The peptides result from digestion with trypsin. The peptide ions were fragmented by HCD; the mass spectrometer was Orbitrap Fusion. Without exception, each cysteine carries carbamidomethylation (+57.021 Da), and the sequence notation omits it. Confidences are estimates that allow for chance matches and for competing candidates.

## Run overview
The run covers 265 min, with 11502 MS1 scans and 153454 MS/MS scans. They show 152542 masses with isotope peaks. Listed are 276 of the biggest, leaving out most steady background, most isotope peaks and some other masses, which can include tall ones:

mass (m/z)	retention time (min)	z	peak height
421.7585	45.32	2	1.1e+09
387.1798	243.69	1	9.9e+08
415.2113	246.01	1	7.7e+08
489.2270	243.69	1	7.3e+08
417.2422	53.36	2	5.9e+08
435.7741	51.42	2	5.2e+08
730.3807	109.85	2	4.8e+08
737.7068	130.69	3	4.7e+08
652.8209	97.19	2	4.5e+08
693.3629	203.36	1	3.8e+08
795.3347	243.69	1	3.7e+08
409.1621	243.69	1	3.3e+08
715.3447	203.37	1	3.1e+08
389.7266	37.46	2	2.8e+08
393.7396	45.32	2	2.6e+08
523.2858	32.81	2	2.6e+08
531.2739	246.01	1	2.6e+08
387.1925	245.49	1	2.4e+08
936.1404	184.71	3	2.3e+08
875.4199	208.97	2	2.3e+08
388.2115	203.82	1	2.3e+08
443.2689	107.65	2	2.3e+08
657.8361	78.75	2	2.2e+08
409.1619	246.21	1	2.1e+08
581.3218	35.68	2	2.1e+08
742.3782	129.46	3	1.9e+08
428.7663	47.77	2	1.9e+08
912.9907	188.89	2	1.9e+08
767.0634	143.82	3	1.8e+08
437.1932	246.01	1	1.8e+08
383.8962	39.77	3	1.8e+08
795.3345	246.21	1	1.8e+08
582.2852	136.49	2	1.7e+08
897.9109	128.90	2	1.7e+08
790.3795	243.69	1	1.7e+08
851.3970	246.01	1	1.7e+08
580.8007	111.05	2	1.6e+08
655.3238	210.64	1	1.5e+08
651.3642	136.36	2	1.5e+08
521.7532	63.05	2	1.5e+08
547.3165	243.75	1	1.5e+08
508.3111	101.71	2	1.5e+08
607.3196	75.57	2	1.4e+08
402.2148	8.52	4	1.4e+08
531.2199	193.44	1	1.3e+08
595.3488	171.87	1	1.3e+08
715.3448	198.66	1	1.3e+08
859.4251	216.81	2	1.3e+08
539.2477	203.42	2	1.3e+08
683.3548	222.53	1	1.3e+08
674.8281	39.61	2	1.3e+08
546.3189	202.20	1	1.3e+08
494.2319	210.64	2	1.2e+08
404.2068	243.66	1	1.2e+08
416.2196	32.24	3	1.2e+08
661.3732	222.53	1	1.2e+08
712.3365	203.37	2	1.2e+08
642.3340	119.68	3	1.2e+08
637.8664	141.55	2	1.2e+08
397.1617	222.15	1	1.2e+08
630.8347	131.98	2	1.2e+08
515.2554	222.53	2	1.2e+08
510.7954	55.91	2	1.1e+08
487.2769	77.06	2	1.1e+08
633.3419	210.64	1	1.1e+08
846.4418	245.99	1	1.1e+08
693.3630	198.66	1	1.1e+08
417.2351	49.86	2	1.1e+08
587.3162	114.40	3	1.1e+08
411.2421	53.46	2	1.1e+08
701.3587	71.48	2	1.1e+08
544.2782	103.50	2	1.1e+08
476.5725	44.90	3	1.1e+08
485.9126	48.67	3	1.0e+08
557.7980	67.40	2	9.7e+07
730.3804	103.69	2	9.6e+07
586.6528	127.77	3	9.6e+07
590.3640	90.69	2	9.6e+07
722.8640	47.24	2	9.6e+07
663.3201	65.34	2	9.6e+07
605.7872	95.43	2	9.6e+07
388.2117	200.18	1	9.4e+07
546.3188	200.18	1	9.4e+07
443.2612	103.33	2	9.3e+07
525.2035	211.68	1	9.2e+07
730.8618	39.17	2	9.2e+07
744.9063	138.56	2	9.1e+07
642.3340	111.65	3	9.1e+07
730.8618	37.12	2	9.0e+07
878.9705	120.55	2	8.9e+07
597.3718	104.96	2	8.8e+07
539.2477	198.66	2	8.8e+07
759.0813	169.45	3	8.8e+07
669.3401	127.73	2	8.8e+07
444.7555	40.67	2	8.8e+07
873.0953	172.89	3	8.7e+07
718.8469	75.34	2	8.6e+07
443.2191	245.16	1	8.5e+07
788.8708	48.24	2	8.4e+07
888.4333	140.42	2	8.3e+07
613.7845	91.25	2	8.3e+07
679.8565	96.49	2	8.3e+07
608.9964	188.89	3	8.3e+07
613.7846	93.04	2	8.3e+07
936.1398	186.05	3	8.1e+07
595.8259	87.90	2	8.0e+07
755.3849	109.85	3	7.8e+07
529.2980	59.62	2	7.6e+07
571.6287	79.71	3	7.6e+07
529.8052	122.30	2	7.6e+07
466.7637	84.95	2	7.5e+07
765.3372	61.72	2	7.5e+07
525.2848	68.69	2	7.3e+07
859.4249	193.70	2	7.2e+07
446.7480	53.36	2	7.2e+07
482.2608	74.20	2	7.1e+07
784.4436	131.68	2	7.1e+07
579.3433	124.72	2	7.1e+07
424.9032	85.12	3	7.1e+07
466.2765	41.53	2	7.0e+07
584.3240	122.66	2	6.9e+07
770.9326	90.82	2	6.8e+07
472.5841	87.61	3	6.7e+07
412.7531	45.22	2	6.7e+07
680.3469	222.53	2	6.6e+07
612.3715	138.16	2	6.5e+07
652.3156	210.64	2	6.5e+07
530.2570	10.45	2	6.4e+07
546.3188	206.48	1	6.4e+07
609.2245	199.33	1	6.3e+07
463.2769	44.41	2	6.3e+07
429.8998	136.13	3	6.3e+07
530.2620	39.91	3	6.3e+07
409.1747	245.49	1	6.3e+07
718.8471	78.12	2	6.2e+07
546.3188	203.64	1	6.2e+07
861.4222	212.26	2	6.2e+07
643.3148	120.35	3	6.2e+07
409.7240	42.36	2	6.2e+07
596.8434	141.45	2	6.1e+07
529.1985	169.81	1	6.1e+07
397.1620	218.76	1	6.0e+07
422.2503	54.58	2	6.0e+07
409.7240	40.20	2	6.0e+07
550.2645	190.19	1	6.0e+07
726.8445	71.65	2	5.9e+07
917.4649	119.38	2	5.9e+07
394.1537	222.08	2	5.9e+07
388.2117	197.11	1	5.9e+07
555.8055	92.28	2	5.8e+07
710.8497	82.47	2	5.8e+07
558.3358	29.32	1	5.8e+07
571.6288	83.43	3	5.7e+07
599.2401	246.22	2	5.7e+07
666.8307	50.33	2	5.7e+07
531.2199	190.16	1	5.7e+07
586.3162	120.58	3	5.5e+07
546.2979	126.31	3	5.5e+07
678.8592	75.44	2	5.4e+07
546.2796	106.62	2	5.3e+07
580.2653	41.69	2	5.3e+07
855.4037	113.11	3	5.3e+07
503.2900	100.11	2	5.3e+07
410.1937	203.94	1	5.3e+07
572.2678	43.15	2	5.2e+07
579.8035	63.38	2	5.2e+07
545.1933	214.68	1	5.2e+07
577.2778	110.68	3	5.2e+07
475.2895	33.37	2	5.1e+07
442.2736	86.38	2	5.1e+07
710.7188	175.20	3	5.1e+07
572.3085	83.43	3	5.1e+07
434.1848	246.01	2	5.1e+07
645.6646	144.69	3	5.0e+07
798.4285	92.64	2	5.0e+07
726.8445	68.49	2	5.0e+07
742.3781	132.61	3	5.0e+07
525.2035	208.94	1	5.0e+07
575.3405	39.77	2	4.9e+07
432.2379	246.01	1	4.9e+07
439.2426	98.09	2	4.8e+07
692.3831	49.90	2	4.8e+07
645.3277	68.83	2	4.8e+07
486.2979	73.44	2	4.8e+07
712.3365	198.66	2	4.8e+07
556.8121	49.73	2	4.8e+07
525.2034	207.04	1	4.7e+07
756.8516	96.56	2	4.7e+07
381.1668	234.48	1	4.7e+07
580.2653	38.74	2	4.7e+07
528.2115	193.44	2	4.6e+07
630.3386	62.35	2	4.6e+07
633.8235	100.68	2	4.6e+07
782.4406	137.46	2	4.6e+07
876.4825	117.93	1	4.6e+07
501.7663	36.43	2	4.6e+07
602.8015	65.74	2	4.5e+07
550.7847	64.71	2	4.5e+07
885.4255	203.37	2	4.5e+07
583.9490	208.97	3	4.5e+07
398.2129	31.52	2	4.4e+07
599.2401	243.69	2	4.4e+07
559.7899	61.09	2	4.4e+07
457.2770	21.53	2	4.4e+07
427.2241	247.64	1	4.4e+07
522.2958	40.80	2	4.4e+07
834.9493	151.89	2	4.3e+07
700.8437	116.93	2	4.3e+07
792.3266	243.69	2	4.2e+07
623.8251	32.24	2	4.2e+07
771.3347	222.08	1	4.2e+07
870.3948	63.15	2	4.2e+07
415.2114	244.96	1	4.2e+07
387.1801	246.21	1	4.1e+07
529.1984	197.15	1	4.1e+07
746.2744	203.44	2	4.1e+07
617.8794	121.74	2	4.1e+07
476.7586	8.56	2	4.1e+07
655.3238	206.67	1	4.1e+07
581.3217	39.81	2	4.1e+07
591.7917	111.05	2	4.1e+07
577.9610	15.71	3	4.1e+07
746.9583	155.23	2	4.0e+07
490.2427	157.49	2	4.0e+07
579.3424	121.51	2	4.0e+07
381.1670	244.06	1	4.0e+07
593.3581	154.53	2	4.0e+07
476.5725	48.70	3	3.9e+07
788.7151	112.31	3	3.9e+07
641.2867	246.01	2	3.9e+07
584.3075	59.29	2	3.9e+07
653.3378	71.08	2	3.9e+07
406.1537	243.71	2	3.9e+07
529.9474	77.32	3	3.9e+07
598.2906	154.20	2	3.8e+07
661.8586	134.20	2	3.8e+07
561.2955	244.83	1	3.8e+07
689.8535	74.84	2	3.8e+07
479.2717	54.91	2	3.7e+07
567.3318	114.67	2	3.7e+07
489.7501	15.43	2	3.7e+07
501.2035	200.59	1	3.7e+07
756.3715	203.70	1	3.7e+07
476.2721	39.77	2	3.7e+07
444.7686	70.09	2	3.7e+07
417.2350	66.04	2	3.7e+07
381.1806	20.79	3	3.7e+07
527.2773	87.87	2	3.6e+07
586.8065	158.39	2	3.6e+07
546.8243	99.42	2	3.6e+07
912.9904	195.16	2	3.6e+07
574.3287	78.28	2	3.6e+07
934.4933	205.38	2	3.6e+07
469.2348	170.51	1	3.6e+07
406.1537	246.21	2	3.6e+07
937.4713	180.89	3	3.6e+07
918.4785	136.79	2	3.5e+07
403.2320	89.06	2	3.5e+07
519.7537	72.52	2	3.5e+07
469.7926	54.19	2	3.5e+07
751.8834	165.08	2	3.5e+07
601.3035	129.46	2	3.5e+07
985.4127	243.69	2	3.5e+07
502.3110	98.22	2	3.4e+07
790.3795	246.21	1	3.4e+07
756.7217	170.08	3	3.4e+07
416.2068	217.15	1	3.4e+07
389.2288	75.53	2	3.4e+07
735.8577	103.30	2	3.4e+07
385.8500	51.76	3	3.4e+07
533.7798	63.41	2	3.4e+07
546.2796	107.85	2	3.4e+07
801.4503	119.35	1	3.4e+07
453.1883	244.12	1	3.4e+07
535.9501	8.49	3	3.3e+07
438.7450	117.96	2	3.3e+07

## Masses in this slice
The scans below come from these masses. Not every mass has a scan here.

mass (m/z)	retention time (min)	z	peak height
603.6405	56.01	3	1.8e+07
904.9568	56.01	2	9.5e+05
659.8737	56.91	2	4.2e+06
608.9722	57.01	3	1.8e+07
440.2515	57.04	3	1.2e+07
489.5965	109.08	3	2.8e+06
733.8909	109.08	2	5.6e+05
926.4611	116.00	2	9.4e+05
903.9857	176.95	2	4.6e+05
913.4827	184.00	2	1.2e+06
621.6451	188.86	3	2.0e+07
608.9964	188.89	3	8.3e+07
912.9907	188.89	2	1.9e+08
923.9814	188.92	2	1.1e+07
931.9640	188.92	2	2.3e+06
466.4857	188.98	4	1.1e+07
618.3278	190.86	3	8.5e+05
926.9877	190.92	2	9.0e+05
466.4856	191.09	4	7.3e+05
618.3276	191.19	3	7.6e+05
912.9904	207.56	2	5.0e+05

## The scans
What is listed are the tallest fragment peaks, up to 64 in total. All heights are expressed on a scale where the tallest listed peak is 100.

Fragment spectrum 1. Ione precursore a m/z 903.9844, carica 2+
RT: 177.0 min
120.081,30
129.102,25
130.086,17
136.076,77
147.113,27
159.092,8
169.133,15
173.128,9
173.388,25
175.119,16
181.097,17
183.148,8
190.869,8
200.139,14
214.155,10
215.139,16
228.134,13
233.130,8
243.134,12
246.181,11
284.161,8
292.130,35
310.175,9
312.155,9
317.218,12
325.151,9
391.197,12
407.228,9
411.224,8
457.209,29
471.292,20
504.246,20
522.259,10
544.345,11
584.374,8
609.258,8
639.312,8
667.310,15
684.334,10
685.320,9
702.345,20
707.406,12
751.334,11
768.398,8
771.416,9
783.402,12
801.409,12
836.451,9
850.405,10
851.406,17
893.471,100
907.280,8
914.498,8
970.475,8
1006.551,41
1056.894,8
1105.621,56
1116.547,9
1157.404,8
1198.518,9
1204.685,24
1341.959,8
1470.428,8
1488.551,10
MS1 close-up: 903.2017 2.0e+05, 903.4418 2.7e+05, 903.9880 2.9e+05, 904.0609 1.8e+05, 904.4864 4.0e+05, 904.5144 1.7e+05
Leading candidate: D[-18.0106]LTYQVVLGEYNLAVK - 75%; or DLT[-18.0106]YQVVLGEYNLAVK - 10%
Ions assigned under the best match:
893.47 → y8
136.08 → immonium Y
1105.62 → y10
1006.55 → y9
292.13 → YQ internal
457.21 → b4-H2O
147.11 → y1
129.10 → y1-H2O
1204.69 → y11
702.35 → b6
130.09 → y1-NH3
215.14 → LT internal
200.14 → QV-CO internal
228.13 → QV internal
317.22 → y3
783.40 → b7-H2O
707.41 → y6
391.20 → YQV internal
801.41 → b7
246.18 → y2
544.35 → y5
684.33 → b6-H2O
836.45 → y7
312.16 → b3
685.32 → b6-NH3
284.16 → a3
914.50 → b8

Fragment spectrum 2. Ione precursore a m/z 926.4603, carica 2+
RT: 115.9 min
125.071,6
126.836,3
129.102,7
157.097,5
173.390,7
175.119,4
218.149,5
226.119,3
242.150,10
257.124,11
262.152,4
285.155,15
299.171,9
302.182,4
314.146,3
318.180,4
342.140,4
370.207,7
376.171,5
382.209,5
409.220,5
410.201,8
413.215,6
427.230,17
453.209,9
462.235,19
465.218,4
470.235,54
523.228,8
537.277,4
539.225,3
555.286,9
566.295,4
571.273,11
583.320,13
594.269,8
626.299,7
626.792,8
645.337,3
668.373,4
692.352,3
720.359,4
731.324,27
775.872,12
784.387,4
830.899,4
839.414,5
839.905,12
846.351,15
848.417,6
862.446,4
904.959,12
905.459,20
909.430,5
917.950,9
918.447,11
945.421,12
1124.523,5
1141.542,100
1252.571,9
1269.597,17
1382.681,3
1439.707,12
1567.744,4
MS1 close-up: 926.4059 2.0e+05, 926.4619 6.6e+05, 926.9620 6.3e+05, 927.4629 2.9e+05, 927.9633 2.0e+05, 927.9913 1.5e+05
Leading candidate: [+43.0058]-LQQGLQPVVDHATCSR - 90%
Ions assigned:
1141.54 → y10
470.24 → b4
731.32 → y6
1269.60 → y11
427.23 → QQGL internal
846.35 → y7
285.16 → b2
583.32 → b5
775.87 → y14-NH3++
1439.71 → y13
945.42 → y8
839.91 → y15-NH3++
257.12 → QQ internal
918.45 → prec-NH3++ isotope
571.27 → y10++
242.15 → LQ internal
453.21 → b4-NH3
299.17 → QGL internal
1252.57 → y11-NH3
917.95 → prec-NH3++
523.23 → y4
594.27 → y5
626.79 → y11-NH3++
129.10 → a1
626.30 → y11-H2O++
413.22 → b3
848.42 → y15++
157.10 → b1
839.41 → b15++
1124.52 → y10-NH3
830.90 → b15-NH3++
175.12 → y1
262.15 → y2
566.30 → b5-NH3
720.36 → y13++
784.39 → y14++
1382.68 → y12
226.12 → QP internal
314.15 → QQG internal

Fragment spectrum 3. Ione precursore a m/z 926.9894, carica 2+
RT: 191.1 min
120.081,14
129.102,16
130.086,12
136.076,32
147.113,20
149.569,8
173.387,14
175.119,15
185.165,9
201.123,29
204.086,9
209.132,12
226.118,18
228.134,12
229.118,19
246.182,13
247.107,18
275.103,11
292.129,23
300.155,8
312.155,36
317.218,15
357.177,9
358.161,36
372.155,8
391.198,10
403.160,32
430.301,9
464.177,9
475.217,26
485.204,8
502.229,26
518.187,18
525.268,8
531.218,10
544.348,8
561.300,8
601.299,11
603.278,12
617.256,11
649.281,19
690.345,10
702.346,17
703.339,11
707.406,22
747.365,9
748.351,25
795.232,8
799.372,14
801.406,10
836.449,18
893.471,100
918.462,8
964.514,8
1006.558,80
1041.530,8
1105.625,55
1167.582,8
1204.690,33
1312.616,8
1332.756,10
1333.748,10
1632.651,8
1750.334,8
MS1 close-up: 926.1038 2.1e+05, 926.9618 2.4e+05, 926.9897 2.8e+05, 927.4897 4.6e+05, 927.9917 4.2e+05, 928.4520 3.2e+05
Leading candidate: DLT[+27.9949]YQVVLGEYNLAVK - 80%
Ions assigned:
893.47 → y8
1006.56 → y9
1105.63 → y10
358.16 → b3
1204.69 → y11
136.08 → immonium Y
201.12 → a2
748.35 → b6
292.13 → YQ internal
707.41 → y6
147.11 → y1
649.28 → b5
229.12 → b2
836.45 → y7
129.10 → y1-H2O
317.22 → y3
246.18 → y2
228.13 → QV internal
130.09 → y1-NH3
391.20 → YQV internal
1332.76 → y12
430.30 → y4
464.18 → GEYN internal
544.35 → y5
300.16 → LGE internal

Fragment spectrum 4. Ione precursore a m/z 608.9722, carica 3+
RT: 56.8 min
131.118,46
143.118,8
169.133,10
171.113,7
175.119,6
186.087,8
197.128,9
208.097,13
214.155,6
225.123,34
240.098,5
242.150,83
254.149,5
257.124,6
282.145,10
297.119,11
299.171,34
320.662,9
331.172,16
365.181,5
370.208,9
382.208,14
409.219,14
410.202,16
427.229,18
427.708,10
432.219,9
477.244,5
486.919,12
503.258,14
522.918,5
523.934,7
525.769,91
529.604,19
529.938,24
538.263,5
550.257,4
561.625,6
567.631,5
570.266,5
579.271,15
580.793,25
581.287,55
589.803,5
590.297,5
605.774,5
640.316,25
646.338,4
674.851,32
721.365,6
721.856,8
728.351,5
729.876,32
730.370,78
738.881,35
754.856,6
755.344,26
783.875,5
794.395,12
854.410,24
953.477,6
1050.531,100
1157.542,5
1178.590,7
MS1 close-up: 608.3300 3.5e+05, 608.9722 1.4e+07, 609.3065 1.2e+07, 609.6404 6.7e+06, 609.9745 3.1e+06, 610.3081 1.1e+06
Leading candidate: LQQGLQP[+15.9949]VVDHATCSR - 20%; or LQQGLQPVVDH[+15.9949]ATCSR - 15%
Ions assigned under the best match:
242.15 → b2
225.12 → b2-NH3
427.23 → b4
410.20 → b4-NH3
579.27 → y10++
409.22 → b4-H2O
370.21 → b3
214.16 → a2
175.12 → y1
570.27 → y10-H2O++
728.35 → y13++
1157.54 → y10
783.88 → y14-NH3++

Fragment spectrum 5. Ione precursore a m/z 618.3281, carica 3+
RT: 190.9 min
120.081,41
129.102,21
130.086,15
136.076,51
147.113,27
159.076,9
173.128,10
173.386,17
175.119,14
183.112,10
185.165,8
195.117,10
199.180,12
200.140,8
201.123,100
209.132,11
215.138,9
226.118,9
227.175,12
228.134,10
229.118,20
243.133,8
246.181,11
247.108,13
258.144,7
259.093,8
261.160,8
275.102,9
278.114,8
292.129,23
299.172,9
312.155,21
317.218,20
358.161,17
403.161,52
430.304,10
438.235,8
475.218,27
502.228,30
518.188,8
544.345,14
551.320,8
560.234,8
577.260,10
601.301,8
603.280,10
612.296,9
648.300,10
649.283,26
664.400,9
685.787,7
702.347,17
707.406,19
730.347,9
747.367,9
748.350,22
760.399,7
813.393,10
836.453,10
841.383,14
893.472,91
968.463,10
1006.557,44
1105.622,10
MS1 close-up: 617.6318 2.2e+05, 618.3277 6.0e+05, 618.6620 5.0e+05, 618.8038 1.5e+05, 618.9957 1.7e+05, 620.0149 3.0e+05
Leading candidate: DLT[+27.9949]YQVVLGEYNLAVK - 70%
Ions assigned:
201.12 → a2
893.47 → y8
136.08 → immonium Y
1006.56 → y9
147.11 → y1
649.28 → b5
292.13 → YQ internal
748.35 → b6
129.10 → y1-H2O
229.12 → b2
317.22 → y3
707.41 → y6
358.16 → b3
130.09 → y1-NH3
544.35 → y5
246.18 → y2
836.45 → y7
430.30 → y4
1105.62 → y10
228.13 → QV internal
730.35 → b6-H2O
215.14 → LT[+27.9949]-CO internal
299.17 → NLA internal
200.14 → QV-CO internal
278.11 → YN internal
438.24 → y8-H2O++
243.13 → LT[+27.9949] internal

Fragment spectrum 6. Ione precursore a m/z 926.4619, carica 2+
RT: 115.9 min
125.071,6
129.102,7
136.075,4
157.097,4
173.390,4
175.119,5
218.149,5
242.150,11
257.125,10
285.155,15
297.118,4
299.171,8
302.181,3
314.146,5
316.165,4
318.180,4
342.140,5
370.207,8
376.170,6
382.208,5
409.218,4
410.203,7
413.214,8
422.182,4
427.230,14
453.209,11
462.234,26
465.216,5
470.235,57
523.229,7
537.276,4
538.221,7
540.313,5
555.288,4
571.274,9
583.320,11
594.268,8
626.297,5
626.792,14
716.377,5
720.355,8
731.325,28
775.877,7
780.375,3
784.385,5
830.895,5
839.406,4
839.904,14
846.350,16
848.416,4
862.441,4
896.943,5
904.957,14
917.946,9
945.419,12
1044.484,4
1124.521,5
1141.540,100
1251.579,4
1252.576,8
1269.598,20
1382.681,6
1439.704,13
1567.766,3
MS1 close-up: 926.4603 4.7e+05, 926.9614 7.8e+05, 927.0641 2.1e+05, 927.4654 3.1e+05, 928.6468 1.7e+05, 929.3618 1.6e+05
Same precursor as scan 2 and at about the same time. Shared peaks include that scan's y10, y10++, y11, y12, y13, y13++, y14++ and y15++.
Leading candidate: [+43.0058]-LQQGLQPVVDHATCSR - 90%
Ions assigned:
1141.54 → y10
470.24 → b4
731.33 → y6
1269.60 → y11
846.35 → y7
285.16 → b2
626.79 → y11-NH3++
427.23 → QQGL internal
839.90 → y15-NH3++
1439.70 → y13
945.42 → y8
453.21 → b4-NH3
583.32 → b5
242.15 → LQ internal
257.13 → QQ internal
571.27 → y10++
917.95 → prec-NH3++
1252.58 → y11-NH3
413.21 → b3
299.17 → QGL internal
594.27 → y5
720.36 → y13++
775.88 → y14-NH3++
523.23 → y4
129.10 → a1
1382.68 → y12
830.90 → b15-NH3++
784.39 → y14++
314.15 → QQG internal
626.30 → y11-H2O++
1124.52 → y10-NH3
175.12 → y1
1251.58 → y11-H2O
839.41 → b15++
1044.48 → y9
848.42 → y15++
422.18 → y3
157.10 → b1
1567.77 → y14

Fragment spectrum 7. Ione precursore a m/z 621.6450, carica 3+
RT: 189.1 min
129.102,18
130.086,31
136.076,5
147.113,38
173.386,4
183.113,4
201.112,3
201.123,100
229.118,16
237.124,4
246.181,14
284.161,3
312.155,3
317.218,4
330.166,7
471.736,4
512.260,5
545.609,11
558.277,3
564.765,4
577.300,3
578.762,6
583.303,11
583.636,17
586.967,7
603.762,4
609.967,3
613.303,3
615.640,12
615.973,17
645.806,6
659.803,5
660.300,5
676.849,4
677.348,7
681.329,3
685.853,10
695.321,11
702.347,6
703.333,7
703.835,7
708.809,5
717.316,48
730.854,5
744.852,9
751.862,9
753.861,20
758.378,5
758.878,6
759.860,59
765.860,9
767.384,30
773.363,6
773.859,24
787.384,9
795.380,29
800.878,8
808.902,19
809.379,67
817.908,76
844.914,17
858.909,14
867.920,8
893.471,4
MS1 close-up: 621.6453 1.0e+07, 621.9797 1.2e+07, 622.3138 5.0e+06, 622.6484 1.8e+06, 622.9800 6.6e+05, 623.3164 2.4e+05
Leading candidate: DLTYQVVLGEYNLAVK + a calcium ion in place of two protons (+37.947 Da) (site open) - 40%
Ions assigned:
201.12 → a2
817.91 → y14++
147.11 → y1
130.09 → y1-NH3
767.38 → y13++
808.90 → y14-H2O++
129.10 → y1-H2O
615.97 → prec-NH3+++
583.64 → y15+++ isotope
229.12 → b2
246.18 → y2
615.64 → prec-H2O+++
583.30 → y15+++
545.61 → y14+++
685.85 → y12++
703.33 → b6-NH3
677.35 → y12-H2O++ isotope
330.17 → b3
702.35 → b6-H2O
758.88 → y13-NH3++
758.38 → y13-H2O++
136.08 → immonium Y
676.85 → y12-H2O++
317.22 → y3
312.16 → b3-H2O

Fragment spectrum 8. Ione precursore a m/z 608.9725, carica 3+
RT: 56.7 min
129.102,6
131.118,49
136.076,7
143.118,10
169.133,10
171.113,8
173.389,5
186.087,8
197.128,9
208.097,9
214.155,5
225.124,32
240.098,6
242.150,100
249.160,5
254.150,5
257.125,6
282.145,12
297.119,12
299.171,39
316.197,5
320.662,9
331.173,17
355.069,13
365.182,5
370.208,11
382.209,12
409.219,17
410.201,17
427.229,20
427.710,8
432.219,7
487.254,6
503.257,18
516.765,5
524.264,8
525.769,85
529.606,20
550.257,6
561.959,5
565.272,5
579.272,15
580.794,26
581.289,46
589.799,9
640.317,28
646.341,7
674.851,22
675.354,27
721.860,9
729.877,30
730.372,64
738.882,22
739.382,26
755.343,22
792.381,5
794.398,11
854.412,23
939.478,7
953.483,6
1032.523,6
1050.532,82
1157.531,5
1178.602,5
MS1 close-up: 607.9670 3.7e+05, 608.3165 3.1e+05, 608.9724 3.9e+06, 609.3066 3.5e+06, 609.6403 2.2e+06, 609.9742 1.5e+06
Leading candidate: LQQGLQP[+15.9949]VVDHATCSR - 20%; or LQQGLQPVVDH[+15.9949]ATCSR - 15%
Ions assigned under the best match:
242.15 → b2
225.12 → b2-NH3
427.23 → b4
410.20 → b4-NH3
409.22 → b4-H2O
579.27 → y10++
370.21 → b3
1157.53 → y10
214.16 → a2
792.38 → y14++

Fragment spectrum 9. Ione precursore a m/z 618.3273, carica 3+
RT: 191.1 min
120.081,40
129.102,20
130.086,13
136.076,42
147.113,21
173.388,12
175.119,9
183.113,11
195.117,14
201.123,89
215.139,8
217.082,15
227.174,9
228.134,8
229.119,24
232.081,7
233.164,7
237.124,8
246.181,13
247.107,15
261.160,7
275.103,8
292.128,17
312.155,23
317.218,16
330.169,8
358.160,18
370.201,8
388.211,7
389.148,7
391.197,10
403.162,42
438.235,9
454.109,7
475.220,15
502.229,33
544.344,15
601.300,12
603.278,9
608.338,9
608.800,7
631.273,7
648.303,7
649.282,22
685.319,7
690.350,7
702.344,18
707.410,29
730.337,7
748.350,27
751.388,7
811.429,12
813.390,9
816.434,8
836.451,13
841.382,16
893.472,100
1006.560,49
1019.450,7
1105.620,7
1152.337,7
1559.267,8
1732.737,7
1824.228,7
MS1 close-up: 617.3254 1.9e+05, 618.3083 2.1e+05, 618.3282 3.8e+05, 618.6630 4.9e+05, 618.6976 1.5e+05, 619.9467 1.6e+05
Leading candidate: DLT[+27.9949]YQVVLGEYNLAVK - 30%
Ions assigned:
893.47 → y8
201.12 → a2
1006.56 → y9
136.08 → immonium Y
707.41 → y6
748.35 → b6
229.12 → b2
649.28 → b5
147.11 → y1
129.10 → y1-H2O
358.16 → b3
292.13 → YQ internal
317.22 → y3
544.34 → y5
836.45 → y7
246.18 → y2
130.09 → y1-NH3
391.20 → YQV internal
438.24 → y8-H2O++
330.17 → a3
228.13 → QV internal
1105.62 → y10
631.27 → b5-H2O
730.34 → b6-H2O

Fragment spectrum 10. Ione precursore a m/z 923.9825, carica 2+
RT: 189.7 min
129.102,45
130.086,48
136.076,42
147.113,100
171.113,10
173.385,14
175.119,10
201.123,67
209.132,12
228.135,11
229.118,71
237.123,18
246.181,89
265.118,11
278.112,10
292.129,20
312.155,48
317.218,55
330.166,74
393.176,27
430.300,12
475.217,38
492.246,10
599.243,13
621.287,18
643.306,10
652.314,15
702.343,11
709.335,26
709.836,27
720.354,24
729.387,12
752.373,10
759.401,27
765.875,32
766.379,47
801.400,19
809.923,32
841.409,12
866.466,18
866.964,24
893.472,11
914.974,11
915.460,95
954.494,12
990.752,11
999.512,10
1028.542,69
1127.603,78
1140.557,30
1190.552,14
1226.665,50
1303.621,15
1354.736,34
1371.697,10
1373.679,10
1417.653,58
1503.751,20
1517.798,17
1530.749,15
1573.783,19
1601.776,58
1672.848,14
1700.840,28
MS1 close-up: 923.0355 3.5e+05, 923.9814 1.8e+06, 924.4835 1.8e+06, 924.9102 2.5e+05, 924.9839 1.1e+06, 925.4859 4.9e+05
Leading candidate: no confident match

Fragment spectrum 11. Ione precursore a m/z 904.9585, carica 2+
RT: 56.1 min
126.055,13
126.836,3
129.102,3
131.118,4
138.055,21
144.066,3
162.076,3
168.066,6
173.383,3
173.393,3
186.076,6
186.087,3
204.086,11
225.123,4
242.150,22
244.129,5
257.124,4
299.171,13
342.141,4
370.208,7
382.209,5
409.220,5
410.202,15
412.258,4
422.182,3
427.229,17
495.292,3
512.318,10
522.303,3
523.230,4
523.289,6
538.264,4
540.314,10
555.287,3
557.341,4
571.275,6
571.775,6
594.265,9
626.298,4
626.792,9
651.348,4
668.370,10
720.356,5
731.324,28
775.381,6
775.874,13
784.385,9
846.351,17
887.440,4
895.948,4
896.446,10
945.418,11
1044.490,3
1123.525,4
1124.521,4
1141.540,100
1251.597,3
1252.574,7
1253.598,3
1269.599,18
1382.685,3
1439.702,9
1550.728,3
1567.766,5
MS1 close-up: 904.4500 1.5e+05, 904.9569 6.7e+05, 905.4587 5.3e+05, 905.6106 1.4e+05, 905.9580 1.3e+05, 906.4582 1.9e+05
Compared with scan 2, the neutral mass is about 43.00 Da lighter. Recurring here: that scan's y8, y10, y10++, y11, y12, y13, y13++ and y14++. Moved by the same mass: scan 2's b2 to 242.15, b3 to 370.21, b4 to 427.23, b5 to 540.31.
Leading candidate: LQQGLQPVVDHATCSR - 99%
Ions assigned:
1141.54 → y10
731.32 → y6
242.15 → b2
1269.60 → y11
427.23 → b4
846.35 → y7
410.20 → b4-NH3
775.87 → y14-NH3++
299.17 → QGL internal
945.42 → y8
668.37 → b6
540.31 → b5
512.32 → a5
896.45 → prec-NH3++
626.79 → y11-NH3++
1439.70 → y13
594.27 → y5
784.39 → y14++
1252.57 → y11-NH3
370.21 → b3
571.78 → y10++ isotope
523.29 → b5-NH3
775.38 → y14-H2O++
571.28 → y10++
409.22 → b4-H2O
720.36 → y13++
1567.77 → y14
523.23 → y4
225.12 → b2-NH3
626.30 → y11-H2O++
1124.52 → y10-NH3
651.35 → b6-NH3
257.12 → QQ internal
895.95 → prec-H2O++
1123.53 → y10-H2O
1251.60 → y11-H2O
422.18 → y3
1550.73 → y14-NH3
186.09 → QG internal
1044.49 → y9
1382.69 → y12
522.30 → b5-H2O

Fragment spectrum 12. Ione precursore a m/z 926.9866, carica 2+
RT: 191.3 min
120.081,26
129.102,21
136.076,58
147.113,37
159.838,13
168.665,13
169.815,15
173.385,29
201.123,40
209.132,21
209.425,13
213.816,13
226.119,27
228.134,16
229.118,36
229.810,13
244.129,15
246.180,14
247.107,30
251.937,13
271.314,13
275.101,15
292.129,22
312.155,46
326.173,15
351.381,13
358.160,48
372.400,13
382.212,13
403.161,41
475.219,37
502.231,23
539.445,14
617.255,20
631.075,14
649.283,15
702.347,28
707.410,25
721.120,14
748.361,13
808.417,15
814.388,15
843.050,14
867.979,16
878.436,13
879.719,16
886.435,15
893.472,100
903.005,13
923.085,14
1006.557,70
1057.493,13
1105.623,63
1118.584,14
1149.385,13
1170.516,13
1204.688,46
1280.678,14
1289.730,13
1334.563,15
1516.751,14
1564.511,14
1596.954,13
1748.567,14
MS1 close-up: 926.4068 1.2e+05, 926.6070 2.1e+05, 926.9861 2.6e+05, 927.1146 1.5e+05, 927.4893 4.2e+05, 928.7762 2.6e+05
Leading candidate: DLT[+27.9949]YQVVLGEYNLAVK - 55%
Ions assigned:
893.47 → y8
1006.56 → y9
1105.62 → y10
136.08 → immonium Y
358.16 → b3
1204.69 → y11
201.12 → a2
147.11 → y1
229.12 → b2
707.41 → y6
129.10 → y1-H2O
649.28 → b5
246.18 → y2

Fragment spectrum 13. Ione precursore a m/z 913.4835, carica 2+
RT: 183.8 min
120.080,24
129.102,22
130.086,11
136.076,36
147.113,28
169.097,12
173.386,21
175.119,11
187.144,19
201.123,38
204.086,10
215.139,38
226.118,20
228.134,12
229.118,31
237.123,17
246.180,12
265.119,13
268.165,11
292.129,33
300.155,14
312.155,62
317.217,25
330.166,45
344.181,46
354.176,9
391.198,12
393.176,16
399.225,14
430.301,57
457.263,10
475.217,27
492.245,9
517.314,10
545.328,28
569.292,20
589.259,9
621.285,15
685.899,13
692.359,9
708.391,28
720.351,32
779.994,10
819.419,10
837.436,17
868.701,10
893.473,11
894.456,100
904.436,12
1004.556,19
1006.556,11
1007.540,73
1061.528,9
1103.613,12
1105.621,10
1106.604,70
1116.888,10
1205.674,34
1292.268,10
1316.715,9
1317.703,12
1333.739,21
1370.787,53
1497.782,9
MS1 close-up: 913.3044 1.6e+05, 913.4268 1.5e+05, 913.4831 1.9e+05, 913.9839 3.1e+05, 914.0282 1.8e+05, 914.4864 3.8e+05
Leading candidate: DLTYQVVLGEYN[+0.9840]LAVK - 99%
Ions assigned:
894.46 → y8
1007.54 → y9
1106.60 → y10
312.16 → b3-H2O
430.30 → y4
330.17 → b3
201.12 → a2
215.14 → LT internal
136.08 → immonium Y
1205.67 → y11
292.13 → YQ internal
720.35 → b6
229.12 → b2
545.33 → y5
708.39 → y6
147.11 → y1
475.22 → b4-H2O
317.22 → y3
129.10 → y1-H2O
1333.74 → y12
187.14 → LT-CO internal
237.12 → TY-CO internal
837.44 → y7
393.18 → TYQ internal
621.29 → b5
399.23 → VLGE internal
300.16 → LGE internal
265.12 → TY internal
391.20 → YQV internal
246.18 → y2
228.13 → QV internal
130.09 → y1-NH3
819.42 → b7
492.25 → TYQV internal
692.36 → a6
1316.72 → y12-NH3

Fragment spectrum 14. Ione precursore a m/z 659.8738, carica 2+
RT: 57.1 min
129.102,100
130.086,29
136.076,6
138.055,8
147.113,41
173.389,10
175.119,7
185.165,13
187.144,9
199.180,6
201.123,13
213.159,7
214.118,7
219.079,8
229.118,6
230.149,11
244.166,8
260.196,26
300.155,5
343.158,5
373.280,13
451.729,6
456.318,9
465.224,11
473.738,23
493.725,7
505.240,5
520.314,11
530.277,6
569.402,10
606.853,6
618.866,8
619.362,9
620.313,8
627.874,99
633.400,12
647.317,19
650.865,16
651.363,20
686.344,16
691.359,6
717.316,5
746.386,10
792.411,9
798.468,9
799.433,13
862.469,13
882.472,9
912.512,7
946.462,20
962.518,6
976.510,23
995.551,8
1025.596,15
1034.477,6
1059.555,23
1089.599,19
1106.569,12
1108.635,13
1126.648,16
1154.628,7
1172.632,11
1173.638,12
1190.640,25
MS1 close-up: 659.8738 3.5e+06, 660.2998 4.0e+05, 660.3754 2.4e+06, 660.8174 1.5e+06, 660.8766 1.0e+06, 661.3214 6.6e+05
Leading candidate: KTLNNDIM[+15.9949]LIK - 99%
Ions assigned:
129.10 → y1-H2O
627.87 → prec-CH4SO++
147.11 → y1
130.09 → y1-NH3
260.20 → y2
1190.64 → y10
1059.56 → b9
473.74 → b8++
976.51 → y8
651.36 → prec-NH3++
946.46 → b8
1089.60 → y9
1126.65 → y10-CH4SO
650.87 → prec-H2O++
686.34 → b6
1025.60 → y9-CH4SO
862.47 → y7
373.28 → y3
799.43 → b7
201.12 → DI-CO internal
1108.64 → b10-CH4SO
1173.64 → b10 isotope
633.40 → y5
520.31 → y4
1172.63 → b10
230.15 → b2
465.22 → b8-NH3++
569.40 → y5-CH4SO
882.47 → b8-CH4SO
456.32 → y4-CH4SO
798.47 → y7-CH4SO
995.55 → b9-CH4SO
912.51 → y8-CH4SO
1154.63 → b10-H2O
229.12 → DI internal
530.28 → b9++
343.16 → NDI internal

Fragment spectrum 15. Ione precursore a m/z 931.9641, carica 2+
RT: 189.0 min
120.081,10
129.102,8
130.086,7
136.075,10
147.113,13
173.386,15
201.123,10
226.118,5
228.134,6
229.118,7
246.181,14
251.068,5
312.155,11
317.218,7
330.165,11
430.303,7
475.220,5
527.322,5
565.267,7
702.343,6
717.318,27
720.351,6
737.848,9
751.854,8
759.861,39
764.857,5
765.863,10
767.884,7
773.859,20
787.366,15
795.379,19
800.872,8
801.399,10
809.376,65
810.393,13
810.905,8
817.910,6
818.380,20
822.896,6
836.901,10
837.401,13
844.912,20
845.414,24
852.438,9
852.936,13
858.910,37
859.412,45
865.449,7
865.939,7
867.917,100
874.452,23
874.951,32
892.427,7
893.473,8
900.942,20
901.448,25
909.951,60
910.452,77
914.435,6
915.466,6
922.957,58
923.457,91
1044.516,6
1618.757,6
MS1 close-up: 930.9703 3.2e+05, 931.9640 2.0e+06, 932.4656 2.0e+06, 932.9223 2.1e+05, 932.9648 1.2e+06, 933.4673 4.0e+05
Relative to scan 13, this peptide measures about 36.96 Da heavier. Recurring here: scan 13's b2, b3, b6, y1, y2, y3 and y4.
Leading candidate: DLTYQVVLGEYNLAVK and a calcium ion in place of two protons (+37.947 Da), position not fixed by the fragments - 75%
Ions assigned:
923.46 → prec-NH3++
922.96 → prec-H2O++
874.95 → y15++ isotope
874.45 → y15++
246.18 → y2
147.11 → y1
312.16 → b3-H2O
330.17 → b3
136.08 → immonium Y
201.12 → a2
129.10 → y1-H2O
430.30 → y4
865.45 → y15-H2O++
229.12 → b2
317.22 → y3
865.94 → y15-NH3++
130.09 → y1-NH3
720.35 → b6
702.34 → b6-H2O
817.91 → y14++
475.22 → b4-H2O
527.32 → y5-NH3

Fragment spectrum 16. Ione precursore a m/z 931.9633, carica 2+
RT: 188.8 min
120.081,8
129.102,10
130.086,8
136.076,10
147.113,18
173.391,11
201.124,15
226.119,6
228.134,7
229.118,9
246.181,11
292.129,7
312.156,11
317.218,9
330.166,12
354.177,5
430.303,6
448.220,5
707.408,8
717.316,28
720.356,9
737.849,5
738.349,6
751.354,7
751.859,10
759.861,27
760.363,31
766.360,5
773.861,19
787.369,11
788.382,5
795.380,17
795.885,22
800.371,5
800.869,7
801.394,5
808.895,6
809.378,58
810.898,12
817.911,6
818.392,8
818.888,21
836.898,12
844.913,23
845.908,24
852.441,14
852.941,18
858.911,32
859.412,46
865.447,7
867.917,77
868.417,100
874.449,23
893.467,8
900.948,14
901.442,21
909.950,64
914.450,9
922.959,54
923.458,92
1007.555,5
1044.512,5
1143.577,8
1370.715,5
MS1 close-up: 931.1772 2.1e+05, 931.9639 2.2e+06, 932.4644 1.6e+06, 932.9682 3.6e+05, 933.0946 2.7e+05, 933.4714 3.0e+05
Relative to scan 13, the neutral mass is about 36.96 Da heavier. The peaks in common include scan 13's b2, b3, b6, y1, y2, y3 and y4. Moved by the same mass: that scan's y9 to 1044.51, y10 to 1143.58.
Leading candidate: DLTYQVVLGEYNLAVK with a calcium ion in place of two protons (+37.947 Da); the site is not settled - 90%
Ions assigned:
923.46 → prec-NH3++
922.96 → prec-H2O++
874.45 → y15++
147.11 → y1
201.12 → a2
330.17 → b3
312.16 → b3-H2O
246.18 → y2
136.08 → immonium Y
129.10 → y1-H2O
317.22 → y3
720.36 → b6
229.12 → b2
1143.58 → y10
707.41 → y6
130.09 → y1-NH3
865.45 → y15-H2O++
817.91 → y14++
430.30 → y4
1044.51 → y9

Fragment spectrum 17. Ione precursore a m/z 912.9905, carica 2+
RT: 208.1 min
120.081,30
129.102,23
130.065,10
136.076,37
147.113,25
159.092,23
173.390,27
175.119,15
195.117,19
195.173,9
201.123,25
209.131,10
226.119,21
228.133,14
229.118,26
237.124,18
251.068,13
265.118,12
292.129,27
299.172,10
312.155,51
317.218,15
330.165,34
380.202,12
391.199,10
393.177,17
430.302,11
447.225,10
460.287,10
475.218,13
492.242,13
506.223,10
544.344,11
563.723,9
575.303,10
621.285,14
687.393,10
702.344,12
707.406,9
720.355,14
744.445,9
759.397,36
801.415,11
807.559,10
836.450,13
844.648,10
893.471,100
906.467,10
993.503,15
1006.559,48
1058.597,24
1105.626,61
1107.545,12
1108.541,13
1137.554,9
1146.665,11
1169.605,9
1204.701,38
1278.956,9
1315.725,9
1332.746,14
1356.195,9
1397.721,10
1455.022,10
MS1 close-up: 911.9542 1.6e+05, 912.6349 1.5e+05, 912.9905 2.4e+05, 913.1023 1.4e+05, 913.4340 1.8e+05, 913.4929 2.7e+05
Compared with scan 13, this peptide measures about 0.99 Da lighter. The peaks in common include that scan's b2, b3, b5, b6, y1, y3 and y4. Moved by the same mass: scan 13's y5 to 544.34, y6 to 707.41, y7 to 836.45, y8 to 893.47, y9 to 1006.56.
Leading candidate: DLTYQVVLGEYNLAVK - 99%
Ions assigned:
893.47 → y8
1105.63 → y10
312.16 → b3-H2O
1006.56 → y9
1204.70 → y11
136.08 → immonium Y
330.17 → b3
292.13 → YQ internal
229.12 → b2
147.11 → y1
201.12 → a2
129.10 → y1-H2O
237.12 → TY-CO internal
393.18 → TYQ internal
317.22 → y3
720.36 → b6
1332.75 → y12
621.29 → b5
228.13 → QV internal
836.45 → y7
475.22 → b4-H2O
492.24 → TYQV internal
702.34 → b6-H2O
265.12 → TY internal
801.42 → b7-H2O
544.34 → y5
430.30 → y4
391.20 → YQV internal
299.17 → NLA internal
707.41 → y6
1315.73 → y12-NH3

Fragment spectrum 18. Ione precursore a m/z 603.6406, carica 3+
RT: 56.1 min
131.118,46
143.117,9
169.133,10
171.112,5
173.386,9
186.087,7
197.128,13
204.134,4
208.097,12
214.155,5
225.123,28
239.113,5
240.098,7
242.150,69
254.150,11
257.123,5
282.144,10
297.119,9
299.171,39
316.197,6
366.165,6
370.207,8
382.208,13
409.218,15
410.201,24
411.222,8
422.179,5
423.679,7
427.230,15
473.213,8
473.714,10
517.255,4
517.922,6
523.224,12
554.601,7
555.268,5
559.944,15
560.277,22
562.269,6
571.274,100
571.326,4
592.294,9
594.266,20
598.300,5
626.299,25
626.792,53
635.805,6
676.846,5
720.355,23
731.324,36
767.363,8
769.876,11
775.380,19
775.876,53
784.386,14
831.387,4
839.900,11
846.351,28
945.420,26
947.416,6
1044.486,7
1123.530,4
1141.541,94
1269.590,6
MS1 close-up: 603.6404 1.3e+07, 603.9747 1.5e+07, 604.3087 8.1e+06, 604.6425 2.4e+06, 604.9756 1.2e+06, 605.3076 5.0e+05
The same neutral mass as scan 11, at another charge and at about the same time. Recurring here: that scan's y7, y8, y9, y10, y10++, y11, y13++ and y14++.
Leading candidate: LQQGLQPVVDHATCSR - 99%
Ions assigned:
571.27 → y10++
1141.54 → y10
242.15 → b2
626.79 → y11-NH3++
775.88 → y14-NH3++
299.17 → QGL internal
731.32 → y6
225.12 → b2-NH3
846.35 → y7
945.42 → y8
626.30 → y11-H2O++
410.20 → b4-NH3
720.36 → y13++
594.27 → y5
775.38 → y14-H2O++
427.23 → b4
409.22 → b4-H2O
784.39 → y14++
197.13 → PV internal
523.22 → y4
839.90 → y15-NH3++
169.13 → PV-CO internal
473.71 → y8++ isotope
143.12 → GL-CO internal
370.21 → b3
473.21 → y8++
411.22 → PVVD internal
186.09 → QG internal
1044.49 → y9
423.68 → y7++
366.17 → y6++
562.27 → y10-H2O++
1269.59 → y11
171.11 → GL internal
257.12 → QQ internal
422.18 → y3
214.16 → a2
1123.53 → y10-H2O

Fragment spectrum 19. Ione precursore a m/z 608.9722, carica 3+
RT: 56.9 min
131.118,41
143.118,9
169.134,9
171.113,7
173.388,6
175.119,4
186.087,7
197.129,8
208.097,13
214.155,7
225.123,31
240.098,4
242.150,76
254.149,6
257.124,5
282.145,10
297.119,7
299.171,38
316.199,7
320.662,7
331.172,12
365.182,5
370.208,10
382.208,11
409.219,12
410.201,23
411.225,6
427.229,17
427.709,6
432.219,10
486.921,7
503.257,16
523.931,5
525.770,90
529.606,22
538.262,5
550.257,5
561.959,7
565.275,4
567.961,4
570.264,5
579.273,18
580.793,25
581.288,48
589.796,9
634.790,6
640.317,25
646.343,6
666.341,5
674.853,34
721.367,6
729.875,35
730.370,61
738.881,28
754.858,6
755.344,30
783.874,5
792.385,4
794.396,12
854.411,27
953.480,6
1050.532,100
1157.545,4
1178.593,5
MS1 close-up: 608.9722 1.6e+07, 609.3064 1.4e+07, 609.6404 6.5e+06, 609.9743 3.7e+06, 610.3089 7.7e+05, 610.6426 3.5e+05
Leading candidate: LQQGLQP[+15.9949]VVDHATCSR - 15%; or LQQGLQPVVDH[+15.9949]ATCSR - 15%
Ions assigned under the best match:
242.15 → b2
299.17 → QGL internal
225.12 → b2-NH3
410.20 → b4-NH3
579.27 → y10++
427.23 → b4
409.22 → b4-H2O
370.21 → b3
214.16 → a2
634.79 → y11-NH3++
783.87 → y14-NH3++
570.26 → y10-H2O++
1157.55 → y10
792.39 → y14++
175.12 → y1

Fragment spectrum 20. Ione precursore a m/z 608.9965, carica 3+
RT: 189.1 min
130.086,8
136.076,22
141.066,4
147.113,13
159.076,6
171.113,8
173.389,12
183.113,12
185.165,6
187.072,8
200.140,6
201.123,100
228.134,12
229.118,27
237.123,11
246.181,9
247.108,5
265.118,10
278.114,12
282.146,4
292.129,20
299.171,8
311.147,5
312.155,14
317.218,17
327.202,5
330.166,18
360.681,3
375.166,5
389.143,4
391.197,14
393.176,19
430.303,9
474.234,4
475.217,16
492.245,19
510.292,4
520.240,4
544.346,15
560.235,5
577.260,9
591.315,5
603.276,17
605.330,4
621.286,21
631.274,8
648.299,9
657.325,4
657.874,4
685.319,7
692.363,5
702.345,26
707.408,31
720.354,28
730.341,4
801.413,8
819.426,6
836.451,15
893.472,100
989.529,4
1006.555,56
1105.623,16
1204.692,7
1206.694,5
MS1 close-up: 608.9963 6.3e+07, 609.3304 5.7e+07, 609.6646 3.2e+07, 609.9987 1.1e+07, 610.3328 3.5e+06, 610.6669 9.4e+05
The same neutral mass as scan 17, at another charge, but 19 min earlier. Shared peaks include that scan's y4, y5, y6, y7, y8, y9, y10 and y11.
Leading candidate: DLTYQVVLGEYNLAVK - 99%
Ions assigned:
201.12 → a2
893.47 → y8
1006.56 → y9
707.41 → y6
720.35 → b6
229.12 → b2
702.35 → b6-H2O
136.08 → immonium Y
621.29 → b5
292.13 → YQ internal
492.25 → TYQV internal
393.18 → TYQ internal
330.17 → b3
603.28 → b5-H2O
317.22 → y3
475.22 → b4-H2O
1105.62 → y10
836.45 → y7
544.35 → y5
312.16 → b3-H2O
391.20 → YQV internal
147.11 → y1
228.13 → QV internal
278.11 → YN internal
237.12 → TY-CO internal
265.12 → TY internal
430.30 → y4
246.18 → y2
299.17 → NLA internal
801.41 → b7-H2O
130.09 → y1-NH3
171.11 → LG internal
187.07 → GE internal
1204.69 → y11
819.43 → b7
200.14 → QV-CO internal
159.08 → GE-CO internal
375.17 → TYQ-H2O internal
692.36 → a6
327.20 → QVV internal
247.11 → TY-H2O internal
989.53 → b9
657.87 → y12-H2O++
520.24 → EYNL internal

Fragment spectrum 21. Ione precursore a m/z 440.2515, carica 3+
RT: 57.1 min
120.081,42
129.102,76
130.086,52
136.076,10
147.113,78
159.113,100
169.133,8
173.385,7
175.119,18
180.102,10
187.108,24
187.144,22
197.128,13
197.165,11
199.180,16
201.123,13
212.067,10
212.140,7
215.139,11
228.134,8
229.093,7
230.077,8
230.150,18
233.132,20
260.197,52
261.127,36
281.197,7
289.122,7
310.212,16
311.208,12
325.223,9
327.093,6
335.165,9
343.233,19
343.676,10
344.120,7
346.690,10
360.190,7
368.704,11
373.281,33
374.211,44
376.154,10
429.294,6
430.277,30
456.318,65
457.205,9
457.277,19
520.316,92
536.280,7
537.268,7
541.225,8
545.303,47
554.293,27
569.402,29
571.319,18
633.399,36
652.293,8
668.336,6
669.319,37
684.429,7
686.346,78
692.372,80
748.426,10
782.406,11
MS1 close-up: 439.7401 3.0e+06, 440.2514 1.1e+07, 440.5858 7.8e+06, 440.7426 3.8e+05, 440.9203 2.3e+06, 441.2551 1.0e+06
Same neutral mass as scan 14, in a different charge state and at about the same time. Shared peaks include scan 14's b2, b6, y1, y2, y3, y4 and y5.
Leading candidate: KTLNNDIM[+15.9949]LIK - 99%
Ions assigned:
520.32 → y4
147.11 → y1
686.35 → b6
129.10 → y1-H2O
456.32 → y4-CH4SO
130.09 → y1-NH3
260.20 → y2
545.30 → y9++
374.21 → IM[+15.9949]L internal
669.32 → b6-NH3
261.13 → IM[+15.9949] internal
633.40 → y5
373.28 → y3
569.40 → y5-CH4SO
554.29 → b5-NH3
187.14 → y3++
233.13 → IM[+15.9949]-CO internal
343.23 → b3
457.28 → b4
571.32 → b5
230.15 → b2
197.13 → TL-H2O internal
782.41 → b7-NH3
215.14 → TL internal
748.43 → y6
376.15 → DIM[+15.9949] internal
343.68 → b6++
335.17 → b6-NH3++
325.22 → b3-H2O
457.21 → LNND internal
228.13 → LN internal
230.08 → ND internal
684.43 → y6-CH4SO
212.14 → b2-H2O
344.12 → NND internal
229.09 → NN internal
668.34 → b6-H2O

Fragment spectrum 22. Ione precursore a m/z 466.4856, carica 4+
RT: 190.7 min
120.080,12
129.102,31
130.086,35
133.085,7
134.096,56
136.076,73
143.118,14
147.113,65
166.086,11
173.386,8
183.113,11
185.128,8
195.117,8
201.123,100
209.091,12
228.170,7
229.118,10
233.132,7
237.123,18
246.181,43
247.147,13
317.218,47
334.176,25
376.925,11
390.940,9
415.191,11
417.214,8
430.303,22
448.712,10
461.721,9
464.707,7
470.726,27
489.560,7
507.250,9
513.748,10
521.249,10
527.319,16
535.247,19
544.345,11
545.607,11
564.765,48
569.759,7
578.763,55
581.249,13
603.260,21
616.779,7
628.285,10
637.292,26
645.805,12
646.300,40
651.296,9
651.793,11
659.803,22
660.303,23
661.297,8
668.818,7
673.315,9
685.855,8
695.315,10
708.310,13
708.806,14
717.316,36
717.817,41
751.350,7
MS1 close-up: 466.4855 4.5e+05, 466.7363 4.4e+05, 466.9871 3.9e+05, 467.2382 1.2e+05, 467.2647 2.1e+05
Leading candidate: DLTYQVVLGEYNLAVK plus a calcium ion in place of two protons (+37.947 Da), site not determined - 40%
Ions assigned:
201.12 → a2
136.08 → immonium Y
147.11 → y1
317.22 → y3
246.18 → y2
130.09 → y1-NH3
129.10 → y1-H2O
430.30 → y4
527.32 → y5-NH3
544.35 → y5
513.75 → y9-H2O++
229.12 → b2
685.86 → y12++
228.17 → y2-H2O

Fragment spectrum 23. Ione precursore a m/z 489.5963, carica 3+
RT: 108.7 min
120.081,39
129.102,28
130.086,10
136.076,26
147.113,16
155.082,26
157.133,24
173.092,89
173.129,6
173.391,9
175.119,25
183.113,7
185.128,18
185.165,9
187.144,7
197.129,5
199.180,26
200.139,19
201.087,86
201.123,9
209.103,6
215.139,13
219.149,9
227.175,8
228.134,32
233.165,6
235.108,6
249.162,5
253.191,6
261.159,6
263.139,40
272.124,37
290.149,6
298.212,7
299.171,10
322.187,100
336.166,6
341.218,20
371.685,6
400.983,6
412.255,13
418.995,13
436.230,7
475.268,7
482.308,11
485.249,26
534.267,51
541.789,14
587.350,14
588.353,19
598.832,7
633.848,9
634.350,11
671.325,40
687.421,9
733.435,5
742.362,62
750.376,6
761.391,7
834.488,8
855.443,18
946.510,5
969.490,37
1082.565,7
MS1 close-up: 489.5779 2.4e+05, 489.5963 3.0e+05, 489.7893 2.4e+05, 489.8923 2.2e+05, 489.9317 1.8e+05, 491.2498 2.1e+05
Leading candidate: AEALINIAHPDFR - 99%
Ions assigned:
322.19 → y2
173.09 → a2
201.09 → b2
742.36 → y6
534.27 → y4
671.33 → y5
120.08 → immonium F
272.12 → b3
969.49 → y8
228.13 → IN internal
199.18 → LI-CO internal
485.25 → y8++
175.12 → y1
157.13 → AL-CO internal
341.22 → LIN internal
200.14 → IN-CO internal
855.44 → y7
185.13 → AL internal
541.79 → y9++
412.26 → ALIN internal
634.35 → y11++ isotope
299.17 → NIA internal
633.85 → y11++
227.18 → LI internal
436.23 → NIAH internal
298.21 → ALI internal
1082.57 → y9
371.69 → y6++
209.10 → AH internal
336.17 → y5++

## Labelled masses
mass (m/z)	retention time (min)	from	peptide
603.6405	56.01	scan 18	LQQGLQPVVDHATCSR
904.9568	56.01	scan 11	LQQGLQPVVDHATCSR
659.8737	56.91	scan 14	KTLNNDIM[+15.9949]LIK
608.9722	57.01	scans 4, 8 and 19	LQQGLQP[+15.9949]VVDHATCSR (only a guess)
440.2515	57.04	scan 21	KTLNNDIM[+15.9949]LIK
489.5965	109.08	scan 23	AEALINIAHPDFR
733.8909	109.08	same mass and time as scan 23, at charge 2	AEALINIAHPDFR
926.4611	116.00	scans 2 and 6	[+43.0058]-LQQGLQPVVDHATCSR
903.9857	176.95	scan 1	D[-18.0106]LTYQVVLGEYNLAVK (site uncertain)
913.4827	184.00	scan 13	DLTYQVVLGEYN[+0.9840]LAVK
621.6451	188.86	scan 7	DLTYQVVLGEYNLAVK and a calcium ion in place of two protons (+37.947 Da), position not fixed by the fragments (only a guess)
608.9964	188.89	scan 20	DLTYQVVLGEYNLAVK
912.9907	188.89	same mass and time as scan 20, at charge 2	DLTYQVVLGEYNLAVK
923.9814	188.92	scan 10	no label
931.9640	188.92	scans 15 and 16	DLTYQVVLGEYNLAVK, carrying a calcium ion in place of two protons (+37.947 Da) at an undetermined site
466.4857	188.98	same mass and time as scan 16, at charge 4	DLTYQVVLGEYNLAVK, carrying a calcium ion in place of two protons (+37.947 Da) at an undetermined site
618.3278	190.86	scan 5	DLT[+27.9949]YQVVLGEYNLAVK (uncertain)
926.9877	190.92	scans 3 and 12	DLT[+27.9949]YQVVLGEYNLAVK (uncertain)
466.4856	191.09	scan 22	DLTYQVVLGEYNLAVK + a calcium ion in place of two protons (+37.947 Da) (site open) (only a guess)
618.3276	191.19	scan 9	DLT[+27.9949]YQVVLGEYNLAVK (only a guess)
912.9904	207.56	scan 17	DLTYQVVLGEYNLAVK